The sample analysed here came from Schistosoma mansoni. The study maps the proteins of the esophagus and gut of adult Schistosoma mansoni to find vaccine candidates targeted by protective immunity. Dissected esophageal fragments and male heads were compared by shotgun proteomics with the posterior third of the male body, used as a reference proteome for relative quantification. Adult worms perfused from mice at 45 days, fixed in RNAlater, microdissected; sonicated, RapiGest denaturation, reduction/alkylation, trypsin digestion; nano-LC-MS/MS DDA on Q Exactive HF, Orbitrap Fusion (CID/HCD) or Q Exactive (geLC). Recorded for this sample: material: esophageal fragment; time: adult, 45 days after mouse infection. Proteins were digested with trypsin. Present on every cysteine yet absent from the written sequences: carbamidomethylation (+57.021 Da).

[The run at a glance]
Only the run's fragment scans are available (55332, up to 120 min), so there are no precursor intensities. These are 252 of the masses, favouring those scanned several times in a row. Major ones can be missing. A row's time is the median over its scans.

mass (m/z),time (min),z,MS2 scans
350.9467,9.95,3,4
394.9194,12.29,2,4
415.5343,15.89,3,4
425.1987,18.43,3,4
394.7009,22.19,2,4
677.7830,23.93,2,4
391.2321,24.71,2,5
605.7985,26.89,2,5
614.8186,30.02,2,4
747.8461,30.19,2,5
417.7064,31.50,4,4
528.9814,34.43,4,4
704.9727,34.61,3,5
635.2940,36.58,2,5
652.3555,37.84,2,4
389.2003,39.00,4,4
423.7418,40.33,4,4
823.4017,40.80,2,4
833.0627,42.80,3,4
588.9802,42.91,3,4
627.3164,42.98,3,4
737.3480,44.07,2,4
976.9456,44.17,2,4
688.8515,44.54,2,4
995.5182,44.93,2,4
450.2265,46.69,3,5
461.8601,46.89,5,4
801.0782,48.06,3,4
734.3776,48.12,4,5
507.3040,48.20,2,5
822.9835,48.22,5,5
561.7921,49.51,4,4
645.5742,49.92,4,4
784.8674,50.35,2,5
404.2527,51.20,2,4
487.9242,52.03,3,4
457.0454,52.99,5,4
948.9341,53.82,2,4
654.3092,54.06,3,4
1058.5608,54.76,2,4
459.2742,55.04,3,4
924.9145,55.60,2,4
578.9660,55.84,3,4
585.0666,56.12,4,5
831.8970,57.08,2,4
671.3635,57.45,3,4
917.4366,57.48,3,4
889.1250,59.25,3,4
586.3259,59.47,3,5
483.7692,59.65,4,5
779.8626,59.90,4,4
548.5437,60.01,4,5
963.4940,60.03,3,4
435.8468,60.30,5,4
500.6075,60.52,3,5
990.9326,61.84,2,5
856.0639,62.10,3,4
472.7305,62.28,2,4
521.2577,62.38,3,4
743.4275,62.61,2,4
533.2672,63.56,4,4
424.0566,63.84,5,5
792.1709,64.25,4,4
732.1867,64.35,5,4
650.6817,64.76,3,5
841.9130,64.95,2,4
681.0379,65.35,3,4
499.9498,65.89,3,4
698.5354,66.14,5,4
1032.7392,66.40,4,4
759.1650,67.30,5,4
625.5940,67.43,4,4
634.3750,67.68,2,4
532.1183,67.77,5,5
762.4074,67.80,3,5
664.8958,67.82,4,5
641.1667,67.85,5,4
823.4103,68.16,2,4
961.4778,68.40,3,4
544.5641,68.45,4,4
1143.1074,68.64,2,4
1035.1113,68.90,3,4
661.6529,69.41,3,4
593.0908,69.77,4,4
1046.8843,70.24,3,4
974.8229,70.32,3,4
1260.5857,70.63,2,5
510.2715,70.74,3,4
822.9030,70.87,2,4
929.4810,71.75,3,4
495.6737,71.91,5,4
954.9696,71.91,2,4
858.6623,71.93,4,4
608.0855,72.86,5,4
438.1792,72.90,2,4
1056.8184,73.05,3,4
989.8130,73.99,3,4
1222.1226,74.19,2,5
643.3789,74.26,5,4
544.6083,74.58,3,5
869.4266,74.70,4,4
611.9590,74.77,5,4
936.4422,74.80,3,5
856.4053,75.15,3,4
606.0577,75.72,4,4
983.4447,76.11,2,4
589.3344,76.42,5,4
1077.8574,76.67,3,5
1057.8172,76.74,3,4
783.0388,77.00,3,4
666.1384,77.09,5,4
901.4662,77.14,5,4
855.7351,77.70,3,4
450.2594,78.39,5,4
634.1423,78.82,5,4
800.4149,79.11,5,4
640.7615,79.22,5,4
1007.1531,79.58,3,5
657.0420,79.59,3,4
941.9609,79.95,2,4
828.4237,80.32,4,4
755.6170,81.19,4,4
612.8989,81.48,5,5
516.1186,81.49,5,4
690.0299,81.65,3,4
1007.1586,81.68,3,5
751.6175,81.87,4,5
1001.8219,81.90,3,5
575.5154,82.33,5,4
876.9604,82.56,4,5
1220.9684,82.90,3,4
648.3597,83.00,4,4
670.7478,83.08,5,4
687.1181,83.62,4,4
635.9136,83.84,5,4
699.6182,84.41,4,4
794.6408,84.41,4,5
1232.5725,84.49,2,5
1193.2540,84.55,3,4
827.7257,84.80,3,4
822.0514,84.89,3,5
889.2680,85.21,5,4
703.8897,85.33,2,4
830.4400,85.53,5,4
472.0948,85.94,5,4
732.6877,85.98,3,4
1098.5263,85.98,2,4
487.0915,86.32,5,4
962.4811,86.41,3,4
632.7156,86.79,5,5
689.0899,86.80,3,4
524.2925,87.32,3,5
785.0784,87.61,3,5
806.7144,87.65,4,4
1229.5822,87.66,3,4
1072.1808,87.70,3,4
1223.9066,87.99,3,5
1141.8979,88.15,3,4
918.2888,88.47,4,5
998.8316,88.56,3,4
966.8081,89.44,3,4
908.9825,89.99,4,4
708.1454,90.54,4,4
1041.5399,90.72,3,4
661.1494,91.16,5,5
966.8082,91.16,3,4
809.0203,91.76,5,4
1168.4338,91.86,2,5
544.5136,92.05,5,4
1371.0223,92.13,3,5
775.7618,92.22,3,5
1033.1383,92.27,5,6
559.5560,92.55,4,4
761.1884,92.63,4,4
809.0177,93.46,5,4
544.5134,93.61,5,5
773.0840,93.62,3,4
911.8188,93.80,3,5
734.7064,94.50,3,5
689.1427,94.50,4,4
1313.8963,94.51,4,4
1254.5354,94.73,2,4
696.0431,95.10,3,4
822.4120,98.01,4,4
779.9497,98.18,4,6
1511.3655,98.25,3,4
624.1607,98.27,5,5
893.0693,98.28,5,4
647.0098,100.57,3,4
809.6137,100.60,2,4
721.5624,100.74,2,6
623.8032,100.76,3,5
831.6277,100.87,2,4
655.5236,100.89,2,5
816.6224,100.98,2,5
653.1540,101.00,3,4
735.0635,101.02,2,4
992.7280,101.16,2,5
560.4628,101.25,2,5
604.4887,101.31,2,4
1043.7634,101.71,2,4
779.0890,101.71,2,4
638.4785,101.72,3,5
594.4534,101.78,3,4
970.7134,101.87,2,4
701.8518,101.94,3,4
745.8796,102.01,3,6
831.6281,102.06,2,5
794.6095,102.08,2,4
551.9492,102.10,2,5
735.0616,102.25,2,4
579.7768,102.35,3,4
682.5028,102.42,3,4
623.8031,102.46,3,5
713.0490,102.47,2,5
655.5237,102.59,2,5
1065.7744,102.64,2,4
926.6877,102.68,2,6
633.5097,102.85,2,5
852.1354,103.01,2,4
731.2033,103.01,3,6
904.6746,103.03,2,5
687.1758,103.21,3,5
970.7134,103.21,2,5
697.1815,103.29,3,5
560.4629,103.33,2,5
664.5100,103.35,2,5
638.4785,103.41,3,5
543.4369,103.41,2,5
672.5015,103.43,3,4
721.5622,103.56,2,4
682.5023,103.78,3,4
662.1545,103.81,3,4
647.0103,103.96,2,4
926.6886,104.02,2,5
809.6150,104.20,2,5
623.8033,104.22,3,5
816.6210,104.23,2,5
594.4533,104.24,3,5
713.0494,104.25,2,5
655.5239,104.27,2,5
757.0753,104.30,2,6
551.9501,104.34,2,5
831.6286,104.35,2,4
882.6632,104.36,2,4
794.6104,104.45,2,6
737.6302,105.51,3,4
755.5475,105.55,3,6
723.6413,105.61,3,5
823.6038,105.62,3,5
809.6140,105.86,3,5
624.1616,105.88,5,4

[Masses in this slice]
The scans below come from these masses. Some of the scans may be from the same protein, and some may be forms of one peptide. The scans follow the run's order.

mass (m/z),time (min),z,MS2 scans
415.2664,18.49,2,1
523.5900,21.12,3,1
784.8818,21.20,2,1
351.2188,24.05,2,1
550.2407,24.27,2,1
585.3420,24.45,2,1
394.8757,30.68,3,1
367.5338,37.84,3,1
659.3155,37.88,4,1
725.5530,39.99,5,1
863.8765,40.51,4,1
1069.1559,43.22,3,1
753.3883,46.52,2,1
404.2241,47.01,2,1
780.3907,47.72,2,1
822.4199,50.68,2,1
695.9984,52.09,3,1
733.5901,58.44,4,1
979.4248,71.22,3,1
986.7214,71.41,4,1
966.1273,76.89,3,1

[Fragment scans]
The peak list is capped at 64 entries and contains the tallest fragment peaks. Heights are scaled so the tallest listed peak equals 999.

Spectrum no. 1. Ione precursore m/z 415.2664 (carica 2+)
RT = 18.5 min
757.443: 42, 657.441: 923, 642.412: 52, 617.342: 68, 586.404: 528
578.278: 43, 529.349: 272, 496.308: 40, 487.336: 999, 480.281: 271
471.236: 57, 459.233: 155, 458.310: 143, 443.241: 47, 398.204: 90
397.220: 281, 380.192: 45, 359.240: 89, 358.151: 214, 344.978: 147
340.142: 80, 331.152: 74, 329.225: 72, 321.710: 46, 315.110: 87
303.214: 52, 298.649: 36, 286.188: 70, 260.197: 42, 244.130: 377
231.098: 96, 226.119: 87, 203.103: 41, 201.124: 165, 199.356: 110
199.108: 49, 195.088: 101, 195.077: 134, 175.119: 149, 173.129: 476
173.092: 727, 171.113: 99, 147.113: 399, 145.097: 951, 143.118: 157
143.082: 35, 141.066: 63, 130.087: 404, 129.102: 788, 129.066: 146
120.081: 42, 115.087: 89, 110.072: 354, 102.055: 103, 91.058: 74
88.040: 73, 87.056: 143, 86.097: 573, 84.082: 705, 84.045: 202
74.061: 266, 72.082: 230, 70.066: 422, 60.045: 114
Likeliest peptide: TAAVALRK (confidence 0.99)
From: Oxysterol-binding protein (A0A3Q0KGG0)
Peak assignments:
72.082 → Imm-V
74.061 → a1
84.082 → Imm-K-NH3
86.097 → Imm-L/I
115.087 → int AA-CO
129.102 → y1-H2O
130.087 → y1-NH3
143.082 → int AA
143.118 → int AV-CO
145.097 → a2
147.113 → y1
171.113 → int AV
173.092 → b2
226.119 → b3-H2O
244.130 → b3
286.188 → y2-NH3
303.214 → y2
329.225 → y6 2+
487.336 → y4
586.404 → y5
657.441 → y6

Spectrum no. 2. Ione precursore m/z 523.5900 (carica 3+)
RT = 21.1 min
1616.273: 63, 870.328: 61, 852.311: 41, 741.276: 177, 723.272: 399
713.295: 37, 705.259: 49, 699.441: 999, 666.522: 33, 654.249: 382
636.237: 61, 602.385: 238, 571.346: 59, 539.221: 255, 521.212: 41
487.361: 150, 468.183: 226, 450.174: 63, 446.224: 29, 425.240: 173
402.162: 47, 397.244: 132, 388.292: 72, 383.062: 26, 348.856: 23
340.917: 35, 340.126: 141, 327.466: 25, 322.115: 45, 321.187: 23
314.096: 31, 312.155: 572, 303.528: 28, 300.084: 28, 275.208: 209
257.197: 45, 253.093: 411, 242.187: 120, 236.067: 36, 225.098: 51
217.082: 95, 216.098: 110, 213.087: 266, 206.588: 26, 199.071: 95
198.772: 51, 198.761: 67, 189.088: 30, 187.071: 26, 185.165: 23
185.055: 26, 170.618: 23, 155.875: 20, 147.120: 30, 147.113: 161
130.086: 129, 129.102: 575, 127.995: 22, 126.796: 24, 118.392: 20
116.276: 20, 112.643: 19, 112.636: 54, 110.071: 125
Likeliest peptide: DHSQADSEPDVIKK (confidence 0.99)
From: Oxysterol-binding protein (A0A3Q0KGG0)
Peak assignments:
110.071 → Imm-H
129.102 → y1-H2O
130.086 → y1-NH3
147.113 → y1
187.071 → int AD
189.088 → int SE-CO
199.071 → int SE-H2O
213.087 → int PD
216.098 → int SQ
217.082 → int SE
225.098 → a2
242.187 → int IK
253.093 → b2
257.197 → y2-H2O
275.208 → y2
312.155 → int PDV
322.115 → b3-H2O
340.126 → b3
388.292 → y3
402.162 → int SQAD
425.240 → int PDVI
450.174 → b4-H2O
468.183 → b4
487.361 → y4
521.212 → b5-H2O
539.221 → b5
602.385 → y5
636.237 → b6-H2O
654.249 → b6
699.441 → y6
723.272 → b7-H2O
741.276 → b7
852.311 → b8-H2O
870.328 → b8

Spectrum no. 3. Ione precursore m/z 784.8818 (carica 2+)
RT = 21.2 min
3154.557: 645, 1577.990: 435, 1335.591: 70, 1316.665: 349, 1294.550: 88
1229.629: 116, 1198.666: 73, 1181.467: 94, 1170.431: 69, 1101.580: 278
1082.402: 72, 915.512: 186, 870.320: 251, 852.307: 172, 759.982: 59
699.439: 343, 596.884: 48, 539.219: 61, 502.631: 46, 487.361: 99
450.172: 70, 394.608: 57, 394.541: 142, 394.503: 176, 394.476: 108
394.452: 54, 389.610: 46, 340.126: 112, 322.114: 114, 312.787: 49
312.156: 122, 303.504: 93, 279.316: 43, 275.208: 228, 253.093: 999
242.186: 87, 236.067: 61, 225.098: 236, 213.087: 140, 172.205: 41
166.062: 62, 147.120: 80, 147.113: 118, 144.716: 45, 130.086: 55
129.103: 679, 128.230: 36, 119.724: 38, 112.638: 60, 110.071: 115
The same neutral mass as scan 2, in a different charge state and at about the same time. Shared peaks include scan 2's b2, b3, b5, b8, y1, y2, y4 and y6.
Likeliest peptide: DHSQADSEPDVIKK (confidence 0.99)
From: Oxysterol-binding protein (A0A3Q0KGG0)
Peak assignments:
110.071 → Imm-H
129.103 → y1-H2O
130.086 → y1-NH3
147.113 → y1
213.087 → int PD
225.098 → a2
242.186 → int IK
253.093 → b2
275.208 → y2
312.156 → int PDV
322.114 → b3-H2O
340.126 → b3
450.172 → b4-H2O
487.361 → y4
539.219 → b5
699.439 → y6
852.307 → b8-H2O
870.320 → b8
915.512 → y8
1082.402 → b10
1101.580 → y10
1181.467 → b11
1229.629 → y11
1294.550 → b12
1316.665 → y12

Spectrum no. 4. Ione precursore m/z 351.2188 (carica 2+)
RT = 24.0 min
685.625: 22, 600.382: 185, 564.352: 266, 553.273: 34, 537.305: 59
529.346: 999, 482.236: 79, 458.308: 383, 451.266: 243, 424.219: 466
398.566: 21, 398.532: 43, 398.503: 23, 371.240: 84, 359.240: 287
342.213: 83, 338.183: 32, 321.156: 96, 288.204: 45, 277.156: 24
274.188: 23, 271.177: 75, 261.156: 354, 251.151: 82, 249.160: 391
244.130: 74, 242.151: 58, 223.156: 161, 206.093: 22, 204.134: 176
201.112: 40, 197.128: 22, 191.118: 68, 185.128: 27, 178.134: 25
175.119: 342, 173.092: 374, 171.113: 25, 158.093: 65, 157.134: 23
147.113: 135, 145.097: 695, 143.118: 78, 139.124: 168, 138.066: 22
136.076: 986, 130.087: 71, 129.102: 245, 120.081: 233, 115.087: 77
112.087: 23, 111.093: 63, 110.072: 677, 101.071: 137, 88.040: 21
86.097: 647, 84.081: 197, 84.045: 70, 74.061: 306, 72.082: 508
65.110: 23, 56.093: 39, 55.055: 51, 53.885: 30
Relative to scan 1, the neutral mass is about 128.10 Da lighter. Recurring here: that scan's b2 and b3. Moved by the same mass: that scan's y2 to 175.119 (y1 here), y4 to 359.240 (y3 here), y5 to 458.308 (y4 here), y6 to 529.346 (y5 here).
Likeliest peptide: TAAVALR (confidence 0.99)
From: Oxysterol-binding protein (A0A3Q0KGG0)
Peak assignments:
72.082 → Imm-V
74.061 → a1
86.097 → Imm-L/I
112.087 → Imm-R-NH3
143.118 → int AV-CO
145.097 → a2
157.134 → int AL-CO
158.093 → y1-NH3
171.113 → int AV
173.092 → b2
175.119 → y1
185.128 → int AL
242.151 → int AAV
244.130 → b3
271.177 → y2-NH3
288.204 → y2
342.213 → precursor-H2O 2+
359.240 → y3
458.308 → y4
529.346 → y5
600.382 → y6

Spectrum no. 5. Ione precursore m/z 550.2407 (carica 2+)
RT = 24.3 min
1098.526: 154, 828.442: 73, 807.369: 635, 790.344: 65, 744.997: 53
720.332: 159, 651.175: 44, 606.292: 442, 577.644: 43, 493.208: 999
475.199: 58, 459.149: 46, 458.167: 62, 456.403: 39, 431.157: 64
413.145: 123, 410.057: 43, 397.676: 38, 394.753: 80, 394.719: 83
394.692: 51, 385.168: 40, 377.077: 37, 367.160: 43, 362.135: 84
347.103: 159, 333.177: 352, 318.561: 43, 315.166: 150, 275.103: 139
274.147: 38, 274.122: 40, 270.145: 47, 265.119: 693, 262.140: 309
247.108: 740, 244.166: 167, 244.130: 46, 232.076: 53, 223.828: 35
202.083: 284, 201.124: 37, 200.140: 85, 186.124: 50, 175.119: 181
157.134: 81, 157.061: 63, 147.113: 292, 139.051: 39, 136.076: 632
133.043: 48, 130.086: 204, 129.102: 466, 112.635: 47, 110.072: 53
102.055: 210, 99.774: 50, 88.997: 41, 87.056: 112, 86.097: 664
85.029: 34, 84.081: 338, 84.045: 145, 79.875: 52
Likeliest peptide: EYSNICADK (confidence 0.99)
From: Oxysterol-binding protein (A0A3Q0KGG0)
Peak assignments:
84.045 → Imm-E-H2O
84.081 → Imm-K-NH3
86.097 → Imm-L/I
87.056 → Imm-N
102.055 → a1
129.102 → y1-H2O
130.086 → y1-NH3
133.043 → Imm-C(cam)
136.076 → Imm-Y
147.113 → y1
202.083 → int SN
232.076 → int CA
244.130 → y2-H2O
247.108 → y4 2+
262.140 → y2
265.119 → a2
274.122 → int IC
275.103 → b2-H2O
315.166 → y3-H2O
333.177 → y3
347.103 → int CAD
362.135 → b3-H2O
475.199 → y4-H2O
493.208 → y4
606.292 → y5
720.332 → y6
790.344 → y7-NH3
807.369 → y7

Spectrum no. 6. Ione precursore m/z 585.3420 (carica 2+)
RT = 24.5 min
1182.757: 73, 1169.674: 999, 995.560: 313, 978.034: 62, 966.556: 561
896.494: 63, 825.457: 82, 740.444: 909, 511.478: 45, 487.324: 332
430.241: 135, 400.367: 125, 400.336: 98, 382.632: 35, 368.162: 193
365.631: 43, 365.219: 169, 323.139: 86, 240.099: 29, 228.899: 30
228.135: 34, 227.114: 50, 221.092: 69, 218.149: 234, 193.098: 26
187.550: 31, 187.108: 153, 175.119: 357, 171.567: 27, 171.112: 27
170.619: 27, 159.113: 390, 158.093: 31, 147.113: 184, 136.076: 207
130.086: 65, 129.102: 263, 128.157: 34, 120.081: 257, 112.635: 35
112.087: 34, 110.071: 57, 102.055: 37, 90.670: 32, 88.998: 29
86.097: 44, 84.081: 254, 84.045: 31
Likeliest peptide: SVSRPLGQAVR (confidence 0.99)
From: Oxysterol-binding protein (A0A3Q0KGG0)
Peak assignments:
84.045 → Imm-Q-NH3
86.097 → Imm-L/I
112.087 → Imm-R-NH3
158.093 → y1-NH3
159.113 → a2
171.112 → int LG
175.119 → y1
187.108 → b2
430.241 → b4
740.444 → y7
825.457 → b8
896.494 → b9
966.556 → y9-NH3
995.560 → b10
1169.674 → precursor

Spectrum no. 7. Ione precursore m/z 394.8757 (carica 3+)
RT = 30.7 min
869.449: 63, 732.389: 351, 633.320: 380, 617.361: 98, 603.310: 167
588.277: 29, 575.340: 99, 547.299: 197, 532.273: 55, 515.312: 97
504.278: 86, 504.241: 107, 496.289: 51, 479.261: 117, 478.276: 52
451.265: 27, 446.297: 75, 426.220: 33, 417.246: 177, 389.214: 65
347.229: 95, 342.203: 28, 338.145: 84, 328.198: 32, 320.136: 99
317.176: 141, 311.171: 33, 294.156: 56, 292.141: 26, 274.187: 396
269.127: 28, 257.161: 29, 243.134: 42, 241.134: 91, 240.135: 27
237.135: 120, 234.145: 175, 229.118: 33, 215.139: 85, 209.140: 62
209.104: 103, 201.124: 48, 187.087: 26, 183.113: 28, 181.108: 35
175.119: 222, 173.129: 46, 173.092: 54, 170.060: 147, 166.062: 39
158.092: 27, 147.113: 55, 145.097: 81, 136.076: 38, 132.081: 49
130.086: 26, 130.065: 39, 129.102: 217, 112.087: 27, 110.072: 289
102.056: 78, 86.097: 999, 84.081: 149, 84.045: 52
Likeliest peptide: LEAHVTDLER (confidence 0.99)
From: Oxysterol-binding protein (A0A3Q0KGG0)
Peak assignments:
84.045 → Imm-E-H2O
86.097 → Imm-L/I
102.056 → Imm-E
110.072 → Imm-H
112.087 → Imm-R-NH3
158.092 → y1-NH3
173.129 → int VT-CO
175.119 → y1
181.108 → int AH-CO
183.113 → int VT-H2O
201.124 → int VT
209.104 → int AH
209.140 → int HV-CO
215.139 → a2
229.118 → int DL
237.135 → int HV
243.134 → b2
320.136 → int EAH-H2O
338.145 → int EAH
417.246 → y3
426.220 → y7-H2O 2+
532.273 → y4
633.320 → y5
732.389 → y6
869.449 → y7
Apparently also in the isolation window: QKAPAIEVISK (3+, m/z 395.24): y1 147.113, y2 234.145, b2 257.161, b3 328.198, y3 347.229, y4 446.297, b5 496.289, y5 575.340

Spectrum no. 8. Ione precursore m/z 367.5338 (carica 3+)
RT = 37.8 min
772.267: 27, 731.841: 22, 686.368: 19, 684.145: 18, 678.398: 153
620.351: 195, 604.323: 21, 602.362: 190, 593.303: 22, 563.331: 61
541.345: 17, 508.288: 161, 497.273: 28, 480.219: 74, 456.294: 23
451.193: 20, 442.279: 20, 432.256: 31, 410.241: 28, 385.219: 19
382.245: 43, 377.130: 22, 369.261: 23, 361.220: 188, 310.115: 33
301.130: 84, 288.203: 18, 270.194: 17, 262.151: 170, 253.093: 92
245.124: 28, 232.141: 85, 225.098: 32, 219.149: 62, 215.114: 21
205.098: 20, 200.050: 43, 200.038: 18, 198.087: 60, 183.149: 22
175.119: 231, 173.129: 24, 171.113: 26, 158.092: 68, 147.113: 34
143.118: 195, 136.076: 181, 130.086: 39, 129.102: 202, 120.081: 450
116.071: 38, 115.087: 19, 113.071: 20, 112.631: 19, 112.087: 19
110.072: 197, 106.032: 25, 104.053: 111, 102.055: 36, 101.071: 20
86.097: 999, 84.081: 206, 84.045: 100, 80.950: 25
Likeliest peptide: GLDHGIFVSR (confidence 0.99)
From: Cell polarity protein (A0A3Q0KJY9)
Peak assignments:
86.097 → Imm-L/I
110.072 → Imm-H
112.087 → Imm-R-NH3
120.081 → Imm-F
143.118 → a2
158.092 → y1-NH3
171.113 → b2
175.119 → y1
225.098 → int DH-CO
245.124 → y2-NH3
253.093 → int DH
262.151 → y2
310.115 → int DHG
361.220 → y3
480.219 → b5
508.288 → y4
593.303 → b6
678.398 → y6

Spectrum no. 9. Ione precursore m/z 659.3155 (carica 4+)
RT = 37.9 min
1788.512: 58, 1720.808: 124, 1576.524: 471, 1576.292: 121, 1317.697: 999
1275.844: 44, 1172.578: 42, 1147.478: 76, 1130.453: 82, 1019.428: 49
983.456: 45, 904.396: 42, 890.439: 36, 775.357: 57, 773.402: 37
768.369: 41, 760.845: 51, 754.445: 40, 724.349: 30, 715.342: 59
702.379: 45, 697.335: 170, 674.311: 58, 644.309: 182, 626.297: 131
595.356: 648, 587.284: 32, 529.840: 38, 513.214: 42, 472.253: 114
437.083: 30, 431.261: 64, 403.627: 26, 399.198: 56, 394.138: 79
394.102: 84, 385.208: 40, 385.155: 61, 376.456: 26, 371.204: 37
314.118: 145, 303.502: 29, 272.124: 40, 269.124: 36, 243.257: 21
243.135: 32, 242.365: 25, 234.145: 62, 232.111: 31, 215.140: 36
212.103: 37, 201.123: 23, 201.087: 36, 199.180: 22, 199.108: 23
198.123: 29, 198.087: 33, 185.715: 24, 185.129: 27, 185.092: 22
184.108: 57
Likeliest peptide: QMAAELAAQSLASSKQDETSDTHSK (confidence 0.99)
From: Oxysterol-binding protein (A0A3Q0KGG0)
Peak assignments:
232.111 → a2
234.145 → y2
272.124 → int AAE
314.118 → b3-NH3
371.204 → y3
385.155 → b4-NH3
385.208 → int AAEL
472.253 → y4
513.214 → b5-H2O
587.284 → y5
626.297 → b6-H2O
644.309 → b6
674.311 → y6
697.335 → b7-H2O
715.342 → b7
760.845 → y14 2+
768.369 → b8-H2O
775.357 → y7
904.396 → y8
983.456 → b10-H2O
1019.428 → y9
1130.453 → y10-NH3
1147.478 → y10
1720.808 → y16

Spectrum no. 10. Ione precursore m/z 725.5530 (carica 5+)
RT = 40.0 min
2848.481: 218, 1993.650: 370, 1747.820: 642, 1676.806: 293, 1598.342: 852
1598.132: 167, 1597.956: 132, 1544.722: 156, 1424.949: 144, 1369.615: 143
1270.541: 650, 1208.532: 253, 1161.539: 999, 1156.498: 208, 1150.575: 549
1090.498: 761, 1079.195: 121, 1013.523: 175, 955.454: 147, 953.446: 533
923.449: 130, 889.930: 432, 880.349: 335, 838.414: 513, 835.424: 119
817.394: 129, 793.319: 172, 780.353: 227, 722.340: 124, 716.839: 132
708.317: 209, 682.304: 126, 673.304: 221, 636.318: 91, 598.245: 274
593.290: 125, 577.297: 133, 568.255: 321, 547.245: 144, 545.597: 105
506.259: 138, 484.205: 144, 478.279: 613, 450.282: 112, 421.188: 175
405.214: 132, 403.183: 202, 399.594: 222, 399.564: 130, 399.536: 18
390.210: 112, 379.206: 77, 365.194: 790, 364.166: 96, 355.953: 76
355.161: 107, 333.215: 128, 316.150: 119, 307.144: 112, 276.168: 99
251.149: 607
Likeliest peptide: VQHLPHTEAHPQEENVTSSLDIAHDTTTSDVSK (confidence 0.90)
From: Oxysterol-binding protein (A0A3Q0KGG0)
Peak assignments:
251.149 → int HL
316.150 → int SLD
333.215 → y3
355.161 → int PQE
364.166 → y10 3+
365.194 → b3
403.183 → int SSLD
450.282 → a4
478.279 → b4
484.205 → int PQEE
593.290 → y17 3+
598.245 → int PQEEN
636.318 → y6
673.304 → int PHTEAH
817.394 → b14 2+
838.414 → y8
953.446 → y9
1013.523 → b9
1090.498 → y10
1150.575 → b10
1161.539 → y11
1676.806 → y16
1747.820 → b15

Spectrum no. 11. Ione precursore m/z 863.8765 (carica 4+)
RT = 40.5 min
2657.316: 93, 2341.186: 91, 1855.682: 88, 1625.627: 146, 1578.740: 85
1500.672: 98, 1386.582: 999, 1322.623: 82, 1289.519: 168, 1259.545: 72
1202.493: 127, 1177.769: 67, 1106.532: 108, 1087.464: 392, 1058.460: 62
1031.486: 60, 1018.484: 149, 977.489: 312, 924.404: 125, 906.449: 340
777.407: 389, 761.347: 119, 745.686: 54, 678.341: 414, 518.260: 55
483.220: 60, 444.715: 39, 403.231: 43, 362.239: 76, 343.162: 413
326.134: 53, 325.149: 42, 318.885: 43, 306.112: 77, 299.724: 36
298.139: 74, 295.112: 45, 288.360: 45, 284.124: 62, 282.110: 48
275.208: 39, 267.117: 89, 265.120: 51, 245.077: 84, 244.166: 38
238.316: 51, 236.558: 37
Likeliest peptide: NDLSAM[Oxidation]FSYEDEPETEKESQEAEVSNDSKK (confidence 0.90)
From: Signal peptide peptidase (A0A5K4FCU6)
Peak assignments:
245.077 → int ED
267.117 → int M[Oxidation]F-CO
275.208 → y2
295.112 → int M[Oxidation]F
306.112 → int SAM[Oxidation]
325.149 → b3-H2O
326.134 → b3-NH3
343.162 → b3
362.239 → y3
483.220 → b5-H2O
678.341 → y6
777.407 → y7
906.449 → y8
977.489 → y9
1106.532 → y10
1289.519 → b11
1578.740 → y14

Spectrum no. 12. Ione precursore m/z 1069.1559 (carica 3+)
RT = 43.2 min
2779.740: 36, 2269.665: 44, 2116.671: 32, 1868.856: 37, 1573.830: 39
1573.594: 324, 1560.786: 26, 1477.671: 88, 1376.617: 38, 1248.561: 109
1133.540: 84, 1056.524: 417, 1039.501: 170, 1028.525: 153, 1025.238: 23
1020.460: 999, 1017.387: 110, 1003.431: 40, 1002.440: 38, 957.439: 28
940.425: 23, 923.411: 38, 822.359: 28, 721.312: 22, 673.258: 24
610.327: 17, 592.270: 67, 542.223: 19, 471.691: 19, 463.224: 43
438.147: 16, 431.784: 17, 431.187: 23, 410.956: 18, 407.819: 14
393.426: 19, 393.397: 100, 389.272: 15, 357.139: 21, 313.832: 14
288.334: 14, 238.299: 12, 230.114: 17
Likeliest peptide: QCGSRPGTLVPSGDGQMTQDIPTTEESNSR (confidence 0.90)
From: Oxysterol-binding protein (A0A3Q0KGG0)
Peak assignments:
230.114 → int TQ
357.139 → int PSGD
463.224 → y4
542.223 → int PSGDGQ
592.270 → y5
721.312 → y6
822.359 → y7
923.411 → y8
940.425 → b9-NH3
957.439 → b9
1002.440 → y9-H2O
1003.431 → y9-NH3
1020.460 → y9
1028.525 → a10
1039.501 → b10-NH3
1056.524 → b10
1133.540 → y10
1248.561 → y11
1376.617 → y12
1477.671 → y13

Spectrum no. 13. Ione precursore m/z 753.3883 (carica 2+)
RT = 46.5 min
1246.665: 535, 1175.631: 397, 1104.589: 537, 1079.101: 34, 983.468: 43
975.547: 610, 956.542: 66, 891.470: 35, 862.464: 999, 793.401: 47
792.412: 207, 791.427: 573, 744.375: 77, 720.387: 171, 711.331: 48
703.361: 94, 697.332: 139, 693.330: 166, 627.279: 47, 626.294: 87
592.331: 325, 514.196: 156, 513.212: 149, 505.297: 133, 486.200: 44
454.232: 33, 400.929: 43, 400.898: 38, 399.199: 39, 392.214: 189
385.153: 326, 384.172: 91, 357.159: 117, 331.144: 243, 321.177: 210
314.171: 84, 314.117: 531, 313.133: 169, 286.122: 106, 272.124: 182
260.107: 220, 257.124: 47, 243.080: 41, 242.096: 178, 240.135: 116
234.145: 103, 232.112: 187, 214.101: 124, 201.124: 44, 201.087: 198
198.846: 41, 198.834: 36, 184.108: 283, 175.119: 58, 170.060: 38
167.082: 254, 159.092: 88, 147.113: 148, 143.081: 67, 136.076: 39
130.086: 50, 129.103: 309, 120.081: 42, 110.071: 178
Likeliest peptide: QMAAELAAQSLASSK (confidence 0.99)
From: Oxysterol-binding protein (A0A3Q0KGG0)
Peak assignments:
129.103 → y1-H2O
130.086 → y1-NH3
143.081 → int AA
147.113 → y1
201.087 → int AE
201.124 → int SL
232.112 → a2
234.145 → y2
242.096 → b2-H2O
243.080 → b2-NH3
260.107 → b2
272.124 → int AAE
313.133 → b3-H2O
314.117 → b3-NH3
314.171 → int AEL
321.177 → y3
331.144 → b3
384.172 → b4-H2O
385.153 → b4-NH3
392.214 → y4
505.297 → y5
513.212 → b5-H2O
514.196 → b5-NH3
592.331 → y6
626.294 → b6-H2O
627.279 → b6-NH3
697.332 → b7-H2O
703.361 → y7-NH3
720.387 → y7
744.375 → precursor-H2O 2+
791.427 → y8
862.464 → y9
975.547 → y10
983.468 → b10-H2O
1104.589 → y11
1175.631 → y12
1246.665 → y13

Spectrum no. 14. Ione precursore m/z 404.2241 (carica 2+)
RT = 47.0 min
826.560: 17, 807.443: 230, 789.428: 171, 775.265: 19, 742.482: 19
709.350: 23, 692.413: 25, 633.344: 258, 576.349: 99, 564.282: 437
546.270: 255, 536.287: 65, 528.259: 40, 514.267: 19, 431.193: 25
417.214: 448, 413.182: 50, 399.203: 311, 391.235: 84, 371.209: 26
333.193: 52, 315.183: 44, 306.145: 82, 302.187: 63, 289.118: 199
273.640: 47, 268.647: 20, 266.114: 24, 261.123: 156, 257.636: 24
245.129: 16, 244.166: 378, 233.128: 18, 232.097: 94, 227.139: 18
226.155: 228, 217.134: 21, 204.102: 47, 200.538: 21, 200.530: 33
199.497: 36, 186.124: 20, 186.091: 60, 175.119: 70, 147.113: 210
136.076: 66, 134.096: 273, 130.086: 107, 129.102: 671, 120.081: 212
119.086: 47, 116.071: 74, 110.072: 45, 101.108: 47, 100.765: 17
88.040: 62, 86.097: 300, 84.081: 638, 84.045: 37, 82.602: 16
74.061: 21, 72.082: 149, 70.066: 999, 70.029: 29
Likeliest peptide: SGSKGFPK (confidence 0.95)
From: Cell polarity protein (A0A3Q0KJY9)
Peak assignments:
70.066 → Imm-P
84.081 → Imm-K-NH3
101.108 → Imm-K
120.081 → Imm-F
129.102 → y1-H2O
130.086 → y1-NH3
147.113 → y1
186.124 → int KG
217.134 → int FP-CO
226.155 → y2-H2O
227.139 → y2-NH3
232.097 → b3
244.166 → y2
245.129 → int FP
273.640 → b6-H2O 2+
333.193 → int KGF
391.235 → y3
399.203 → b5-H2O
417.214 → b5
536.287 → a6
546.270 → b6-H2O
564.282 → b6
576.349 → y5
807.443 → precursor

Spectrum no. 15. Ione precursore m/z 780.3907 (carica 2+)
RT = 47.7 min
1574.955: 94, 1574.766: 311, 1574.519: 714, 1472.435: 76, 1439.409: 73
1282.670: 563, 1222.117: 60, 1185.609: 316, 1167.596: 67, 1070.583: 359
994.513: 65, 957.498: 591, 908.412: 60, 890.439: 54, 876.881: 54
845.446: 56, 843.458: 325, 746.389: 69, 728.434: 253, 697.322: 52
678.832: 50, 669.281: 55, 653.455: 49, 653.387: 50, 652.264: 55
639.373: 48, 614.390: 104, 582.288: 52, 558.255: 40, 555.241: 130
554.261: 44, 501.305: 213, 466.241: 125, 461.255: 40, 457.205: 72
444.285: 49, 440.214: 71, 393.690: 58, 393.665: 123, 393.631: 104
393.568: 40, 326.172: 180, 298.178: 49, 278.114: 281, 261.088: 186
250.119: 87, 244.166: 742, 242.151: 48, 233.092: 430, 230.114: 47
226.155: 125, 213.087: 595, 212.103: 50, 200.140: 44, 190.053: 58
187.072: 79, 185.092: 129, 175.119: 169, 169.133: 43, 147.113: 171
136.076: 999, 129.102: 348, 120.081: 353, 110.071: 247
Likeliest peptide: YNPDINDNLGSLPK (confidence 0.99)
From: Cell polarity protein (A0A3Q0KJY9)
Peak assignments:
129.102 → y1-H2O
136.076 → Imm-Y
147.113 → y1
185.092 → int PD-CO
212.103 → int NP
213.087 → int PD
226.155 → y2-H2O
244.166 → y2
250.119 → a2
261.088 → b2-NH3
278.114 → b2
298.178 → int SLP
326.172 → int PDI
440.214 → int NPDI
444.285 → y4
457.205 → int INDN
501.305 → y5
555.241 → int PDIND
614.390 → y6
669.281 → int PDINDN
728.434 → y7
843.458 → y8
957.498 → y9
1070.583 → y10
1167.596 → y11-H2O
1185.609 → y11
1282.670 → y12

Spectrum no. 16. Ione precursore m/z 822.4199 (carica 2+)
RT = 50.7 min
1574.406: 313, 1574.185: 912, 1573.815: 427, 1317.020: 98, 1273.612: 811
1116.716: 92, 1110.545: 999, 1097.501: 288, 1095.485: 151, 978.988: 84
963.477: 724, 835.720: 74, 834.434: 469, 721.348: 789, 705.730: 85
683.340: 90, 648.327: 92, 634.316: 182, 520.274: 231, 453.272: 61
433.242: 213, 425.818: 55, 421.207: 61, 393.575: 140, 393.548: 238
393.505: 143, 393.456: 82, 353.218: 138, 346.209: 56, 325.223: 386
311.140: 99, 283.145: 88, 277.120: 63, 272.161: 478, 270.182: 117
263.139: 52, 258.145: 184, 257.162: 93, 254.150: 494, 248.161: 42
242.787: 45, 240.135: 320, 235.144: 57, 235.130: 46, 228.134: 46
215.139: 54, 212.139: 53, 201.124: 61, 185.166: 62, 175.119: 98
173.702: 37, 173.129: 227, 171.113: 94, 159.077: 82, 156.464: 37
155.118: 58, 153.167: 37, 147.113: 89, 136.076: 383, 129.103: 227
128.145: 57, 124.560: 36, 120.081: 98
Likeliest peptide: IGTVYFEISNSSAQK (confidence 0.99)
From: Oxysterol-binding protein (A0A3Q0KGG0)
Peak assignments:
120.081 → Imm-F
129.103 → y1-H2O
136.076 → Imm-Y
147.113 → y1
159.077 → int GT
171.113 → b2
173.129 → int TV-CO
201.124 → int TV
235.144 → int VY-CO
254.150 → b3-H2O
257.162 → y2-H2O
258.145 → y2-NH3
263.139 → int VY
272.161 → b3
277.120 → int FE
283.145 → int YF-CO
311.140 → int YF
346.209 → y3
353.218 → b4-H2O
421.207 → int GTVY
433.242 → y4
520.274 → y5
634.316 → y6
721.348 → y7
834.434 → y8
963.477 → y9
1110.545 → y10
1273.612 → y11

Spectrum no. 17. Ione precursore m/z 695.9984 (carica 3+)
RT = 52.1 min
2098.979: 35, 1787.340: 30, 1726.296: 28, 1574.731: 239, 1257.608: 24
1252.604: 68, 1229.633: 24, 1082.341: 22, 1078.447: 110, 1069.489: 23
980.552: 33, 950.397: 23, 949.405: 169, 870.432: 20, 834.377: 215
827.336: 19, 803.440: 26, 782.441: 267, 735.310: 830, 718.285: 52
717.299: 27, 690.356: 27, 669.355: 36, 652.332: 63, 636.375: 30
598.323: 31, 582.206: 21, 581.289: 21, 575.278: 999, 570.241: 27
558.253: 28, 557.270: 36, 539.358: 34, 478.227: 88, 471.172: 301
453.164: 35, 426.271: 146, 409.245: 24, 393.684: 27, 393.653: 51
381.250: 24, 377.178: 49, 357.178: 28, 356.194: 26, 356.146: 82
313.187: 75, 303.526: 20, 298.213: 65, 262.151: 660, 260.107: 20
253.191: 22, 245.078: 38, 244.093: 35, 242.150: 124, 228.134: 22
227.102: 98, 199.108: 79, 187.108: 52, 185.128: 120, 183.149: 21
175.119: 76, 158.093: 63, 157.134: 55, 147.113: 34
Likeliest peptide: LALQLNEPEEDVCPTDSR (confidence 0.99)
From: Oxysterol-binding protein (A0A3Q0KGG0)
Peak assignments:
157.134 → a2
158.093 → y1-NH3
175.119 → y1
185.128 → b2
199.108 → int PT
227.102 → int EP
228.134 → int LN
242.150 → int LQ
244.093 → int NE
245.078 → int ED
260.107 → int VC
262.151 → y2
298.213 → b3
313.187 → int ALQ
356.146 → int EPE
356.194 → int QLN
357.178 → int LNE
377.178 → y3
409.245 → b4-NH3
426.271 → b4
471.172 → int PEED
478.227 → y4
539.358 → b5
557.270 → y5-H2O
558.253 → y5-NH3
570.241 → int PEEDV
575.278 → y5
636.375 → b6-NH3
717.299 → y12 2+
718.285 → y6-NH3
735.310 → y6
782.441 → b7
834.377 → y7
949.405 → y8
1078.447 → y9
1252.604 → b11

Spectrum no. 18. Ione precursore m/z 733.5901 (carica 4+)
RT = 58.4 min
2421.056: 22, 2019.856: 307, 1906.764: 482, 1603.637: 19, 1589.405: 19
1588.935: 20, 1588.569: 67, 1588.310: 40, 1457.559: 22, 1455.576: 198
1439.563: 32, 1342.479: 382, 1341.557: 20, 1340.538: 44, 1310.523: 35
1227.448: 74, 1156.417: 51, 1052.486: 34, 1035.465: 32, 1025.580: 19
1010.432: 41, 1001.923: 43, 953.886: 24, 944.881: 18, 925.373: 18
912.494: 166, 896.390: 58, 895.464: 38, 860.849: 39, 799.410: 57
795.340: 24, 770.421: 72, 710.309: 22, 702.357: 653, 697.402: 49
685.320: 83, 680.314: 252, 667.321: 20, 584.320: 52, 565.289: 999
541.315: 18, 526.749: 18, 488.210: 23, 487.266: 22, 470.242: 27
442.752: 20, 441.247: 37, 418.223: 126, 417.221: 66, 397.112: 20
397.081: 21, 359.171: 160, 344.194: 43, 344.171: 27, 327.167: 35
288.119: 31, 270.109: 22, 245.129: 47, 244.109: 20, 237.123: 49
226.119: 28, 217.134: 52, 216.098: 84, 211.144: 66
Likeliest peptide: TNKPFNPLLGETYECDRTDDFGWR (confidence 0.99)
From: Oxysterol-binding protein (A0A3Q0KGG0)
Peak assignments:
211.144 → int PL
216.098 → b2
217.134 → int PF-CO
244.109 → int GW
245.129 → int PF
270.109 → int GET-H2O
288.119 → int GET
327.167 → b3-NH3
344.171 → y2-NH3
344.194 → b3
359.171 → int PFN
418.223 → y3
441.247 → b4
487.266 → int NKPF
488.210 → int DRTD
526.749 → y8 2+
565.289 → y4
680.314 → y5
702.357 → b6
795.340 → y6
799.410 → b7
860.849 → y13 2+
895.464 → b8-NH3
896.390 → y7
912.494 → b8
925.373 → y14 2+
944.881 → y15-H2O 2+
953.886 → y15 2+
1001.923 → y16-NH3 2+
1010.432 → y16 2+
1025.580 → b9
1035.465 → y8-NH3
1052.486 → y8
1310.523 → y10-NH3
1439.563 → y11-NH3
1906.764 → y15
2019.856 → y16

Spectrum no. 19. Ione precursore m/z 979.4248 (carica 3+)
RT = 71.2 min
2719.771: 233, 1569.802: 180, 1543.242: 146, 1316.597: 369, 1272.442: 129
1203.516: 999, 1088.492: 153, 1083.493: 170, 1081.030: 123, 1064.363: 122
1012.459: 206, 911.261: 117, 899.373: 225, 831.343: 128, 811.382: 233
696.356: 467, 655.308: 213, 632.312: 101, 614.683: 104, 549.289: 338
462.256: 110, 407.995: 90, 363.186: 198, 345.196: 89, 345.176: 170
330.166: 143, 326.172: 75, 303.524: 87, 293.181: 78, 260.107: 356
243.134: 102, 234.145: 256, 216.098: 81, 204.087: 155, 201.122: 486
Likeliest peptide: SLENSDGSECQWNLLDNYDFSVESK (confidence 0.90)
From: Signal peptide peptidase (A0A5K4FCU6)
Peak assignments:
201.122 → b2
234.145 → y2
243.134 → int LE
330.166 → b3
345.176 → y3-H2O
363.186 → y3
462.256 → y4
549.289 → y5
696.356 → y6
811.382 → y7
1088.492 → y9
1203.516 → y10
1316.597 → y11
Apparently also in the isolation window: MGAISQTNCNFAGSHVGVSIGEDGPSQMALEDMAMFR (4+, m/z 979.69): b3 260.107, y5 655.308, y7 899.373, y8 1012.459, y9 1083.493

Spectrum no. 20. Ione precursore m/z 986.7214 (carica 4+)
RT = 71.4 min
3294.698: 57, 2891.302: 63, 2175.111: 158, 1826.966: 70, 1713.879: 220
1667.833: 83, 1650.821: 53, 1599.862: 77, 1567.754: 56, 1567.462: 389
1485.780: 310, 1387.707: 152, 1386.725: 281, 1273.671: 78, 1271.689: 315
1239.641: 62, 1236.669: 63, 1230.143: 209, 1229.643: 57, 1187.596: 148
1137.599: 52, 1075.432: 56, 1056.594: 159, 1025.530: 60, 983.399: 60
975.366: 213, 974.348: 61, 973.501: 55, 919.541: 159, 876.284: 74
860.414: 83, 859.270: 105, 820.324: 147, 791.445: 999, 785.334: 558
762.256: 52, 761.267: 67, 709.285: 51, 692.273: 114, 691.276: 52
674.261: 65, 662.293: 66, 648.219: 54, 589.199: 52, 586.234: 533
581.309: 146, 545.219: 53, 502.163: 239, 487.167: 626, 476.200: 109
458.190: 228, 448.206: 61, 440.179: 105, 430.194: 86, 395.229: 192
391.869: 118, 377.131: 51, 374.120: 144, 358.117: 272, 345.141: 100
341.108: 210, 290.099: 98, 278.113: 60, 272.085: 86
Likeliest peptide: SDSSVSEQYNSQSSPSVSNFLDIVDSQHKPLWFTK (confidence 0.99)
From: Oxysterol-binding protein (A0A3Q0KGG0)
Peak assignments:
272.085 → b3-H2O
278.113 → int YN
290.099 → b3
345.141 → int SEQ
377.131 → b4
395.229 → y3
430.194 → int VDSQ
448.206 → a5
458.190 → b5-H2O
476.200 → b5
545.219 → b6-H2O
581.309 → y4
674.261 → b7-H2O
692.273 → b7
791.445 → y6
820.324 → b8
919.541 → y7
983.399 → b9
1056.594 → y8
1137.599 → y19 2+
1229.643 → y21 2+
1271.689 → y10
1386.725 → y11
1485.780 → y12
1713.879 → y14
1826.966 → y15
2175.111 → y18

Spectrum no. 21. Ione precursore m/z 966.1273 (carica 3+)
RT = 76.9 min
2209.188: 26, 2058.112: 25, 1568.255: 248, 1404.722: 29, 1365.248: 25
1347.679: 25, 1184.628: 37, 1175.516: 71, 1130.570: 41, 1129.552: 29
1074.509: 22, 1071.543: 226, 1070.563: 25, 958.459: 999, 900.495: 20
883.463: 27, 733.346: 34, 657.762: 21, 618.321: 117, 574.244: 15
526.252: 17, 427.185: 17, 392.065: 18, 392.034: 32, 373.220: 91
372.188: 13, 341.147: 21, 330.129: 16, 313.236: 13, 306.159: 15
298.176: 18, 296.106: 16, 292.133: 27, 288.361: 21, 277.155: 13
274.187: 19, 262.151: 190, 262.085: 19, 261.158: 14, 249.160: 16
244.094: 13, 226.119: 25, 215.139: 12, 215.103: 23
Likeliest peptide: DVDPVTQEQYLTCYLLPQDQLDSR (confidence 0.99)
From: Cell polarity protein (A0A3Q0KJY9)
Peak assignments:
215.103 → b2
215.139 → int LT
226.119 → int PQ
244.094 → int QD
249.160 → int YL-CO
262.085 → int TC
262.151 → y2
277.155 → int YL
298.176 → int PVT
330.129 → b3
341.147 → int PQD
427.185 → b4
526.252 → b5
618.321 → y5
733.346 → y6
958.459 → y8
1071.543 → y9
1175.516 → b10
1184.628 → y10
1347.679 → y11

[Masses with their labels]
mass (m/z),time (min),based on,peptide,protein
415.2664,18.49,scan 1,TAAVALRK,Oxysterol-binding protein (A0A3Q0KGG0)
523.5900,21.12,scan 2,DHSQADSEPDVIKK,Oxysterol-binding protein (A0A3Q0KGG0)
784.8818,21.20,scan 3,DHSQADSEPDVIKK,Oxysterol-binding protein (A0A3Q0KGG0)
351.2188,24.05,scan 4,TAAVALR,Oxysterol-binding protein (A0A3Q0KGG0)
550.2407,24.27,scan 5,EYSNICADK,Oxysterol-binding protein (A0A3Q0KGG0)
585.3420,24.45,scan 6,SVSRPLGQAVR,Oxysterol-binding protein (A0A3Q0KGG0)
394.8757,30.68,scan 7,LEAHVTDLER,Oxysterol-binding protein (A0A3Q0KGG0)
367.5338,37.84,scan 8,GLDHGIFVSR,Cell polarity protein (A0A3Q0KJY9)
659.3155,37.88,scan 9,QMAAELAAQSLASSKQDETSDTHSK,Oxysterol-binding protein (A0A3Q0KGG0)
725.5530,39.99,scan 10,VQHLPHTEAHPQEENVTSSLDIAHDTTTSDVSK,Oxysterol-binding protein (A0A3Q0KGG0)
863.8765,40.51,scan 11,NDLSAM[Oxidation]FSYEDEPETEKESQEAEVSNDSKK,Signal peptide peptidase (A0A5K4FCU6)
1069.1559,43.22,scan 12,QCGSRPGTLVPSGDGQMTQDIPTTEESNSR,Oxysterol-binding protein (A0A3Q0KGG0)
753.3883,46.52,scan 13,QMAAELAAQSLASSK,Oxysterol-binding protein (A0A3Q0KGG0)
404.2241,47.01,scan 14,SGSKGFPK,Cell polarity protein (A0A3Q0KJY9)
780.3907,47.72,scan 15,YNPDINDNLGSLPK,Cell polarity protein (A0A3Q0KJY9)
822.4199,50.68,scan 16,IGTVYFEISNSSAQK,Oxysterol-binding protein (A0A3Q0KGG0)
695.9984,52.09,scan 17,LALQLNEPEEDVCPTDSR,Oxysterol-binding protein (A0A3Q0KGG0)
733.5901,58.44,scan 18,TNKPFNPLLGETYECDRTDDFGWR,Oxysterol-binding protein (A0A3Q0KGG0)
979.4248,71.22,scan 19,SLENSDGSECQWNLLDNYDFSVESK,Signal peptide peptidase (A0A5K4FCU6)
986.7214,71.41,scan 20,SDSSVSEQYNSQSSPSVSNFLDIVDSQHKPLWFTK,Oxysterol-binding protein (A0A3Q0KGG0)
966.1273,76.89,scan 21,DVDPVTQEQYLTCYLLPQDQLDSR,Cell polarity protein (A0A3Q0KJY9)

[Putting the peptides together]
- Scans 1, 2, 3, 4, 5, 6, 7, 9, 10, 12, 13, 16, 17, 18 and 20: 14 peptides of Oxysterol-binding protein (A0A3Q0KGG0). These scans cover residues 63-77, 100-107, 146-155, 280-332, 482-525, 617-640, 820-837 and 870-929 of its 962 residues.
- Scans 8, 14, 15 and 21: 4 peptides of Cell polarity protein (A0A3Q0KJY9). These scans cover residues 402-425, 596-603, 946-955 and 1145-1158 of its 1481 residues.
- Scans 11 and 19: 2 peptides of Signal peptide peptidase (A0A5K4FCU6). These scans cover residues 135-159 and 337-366 of its 368 residues.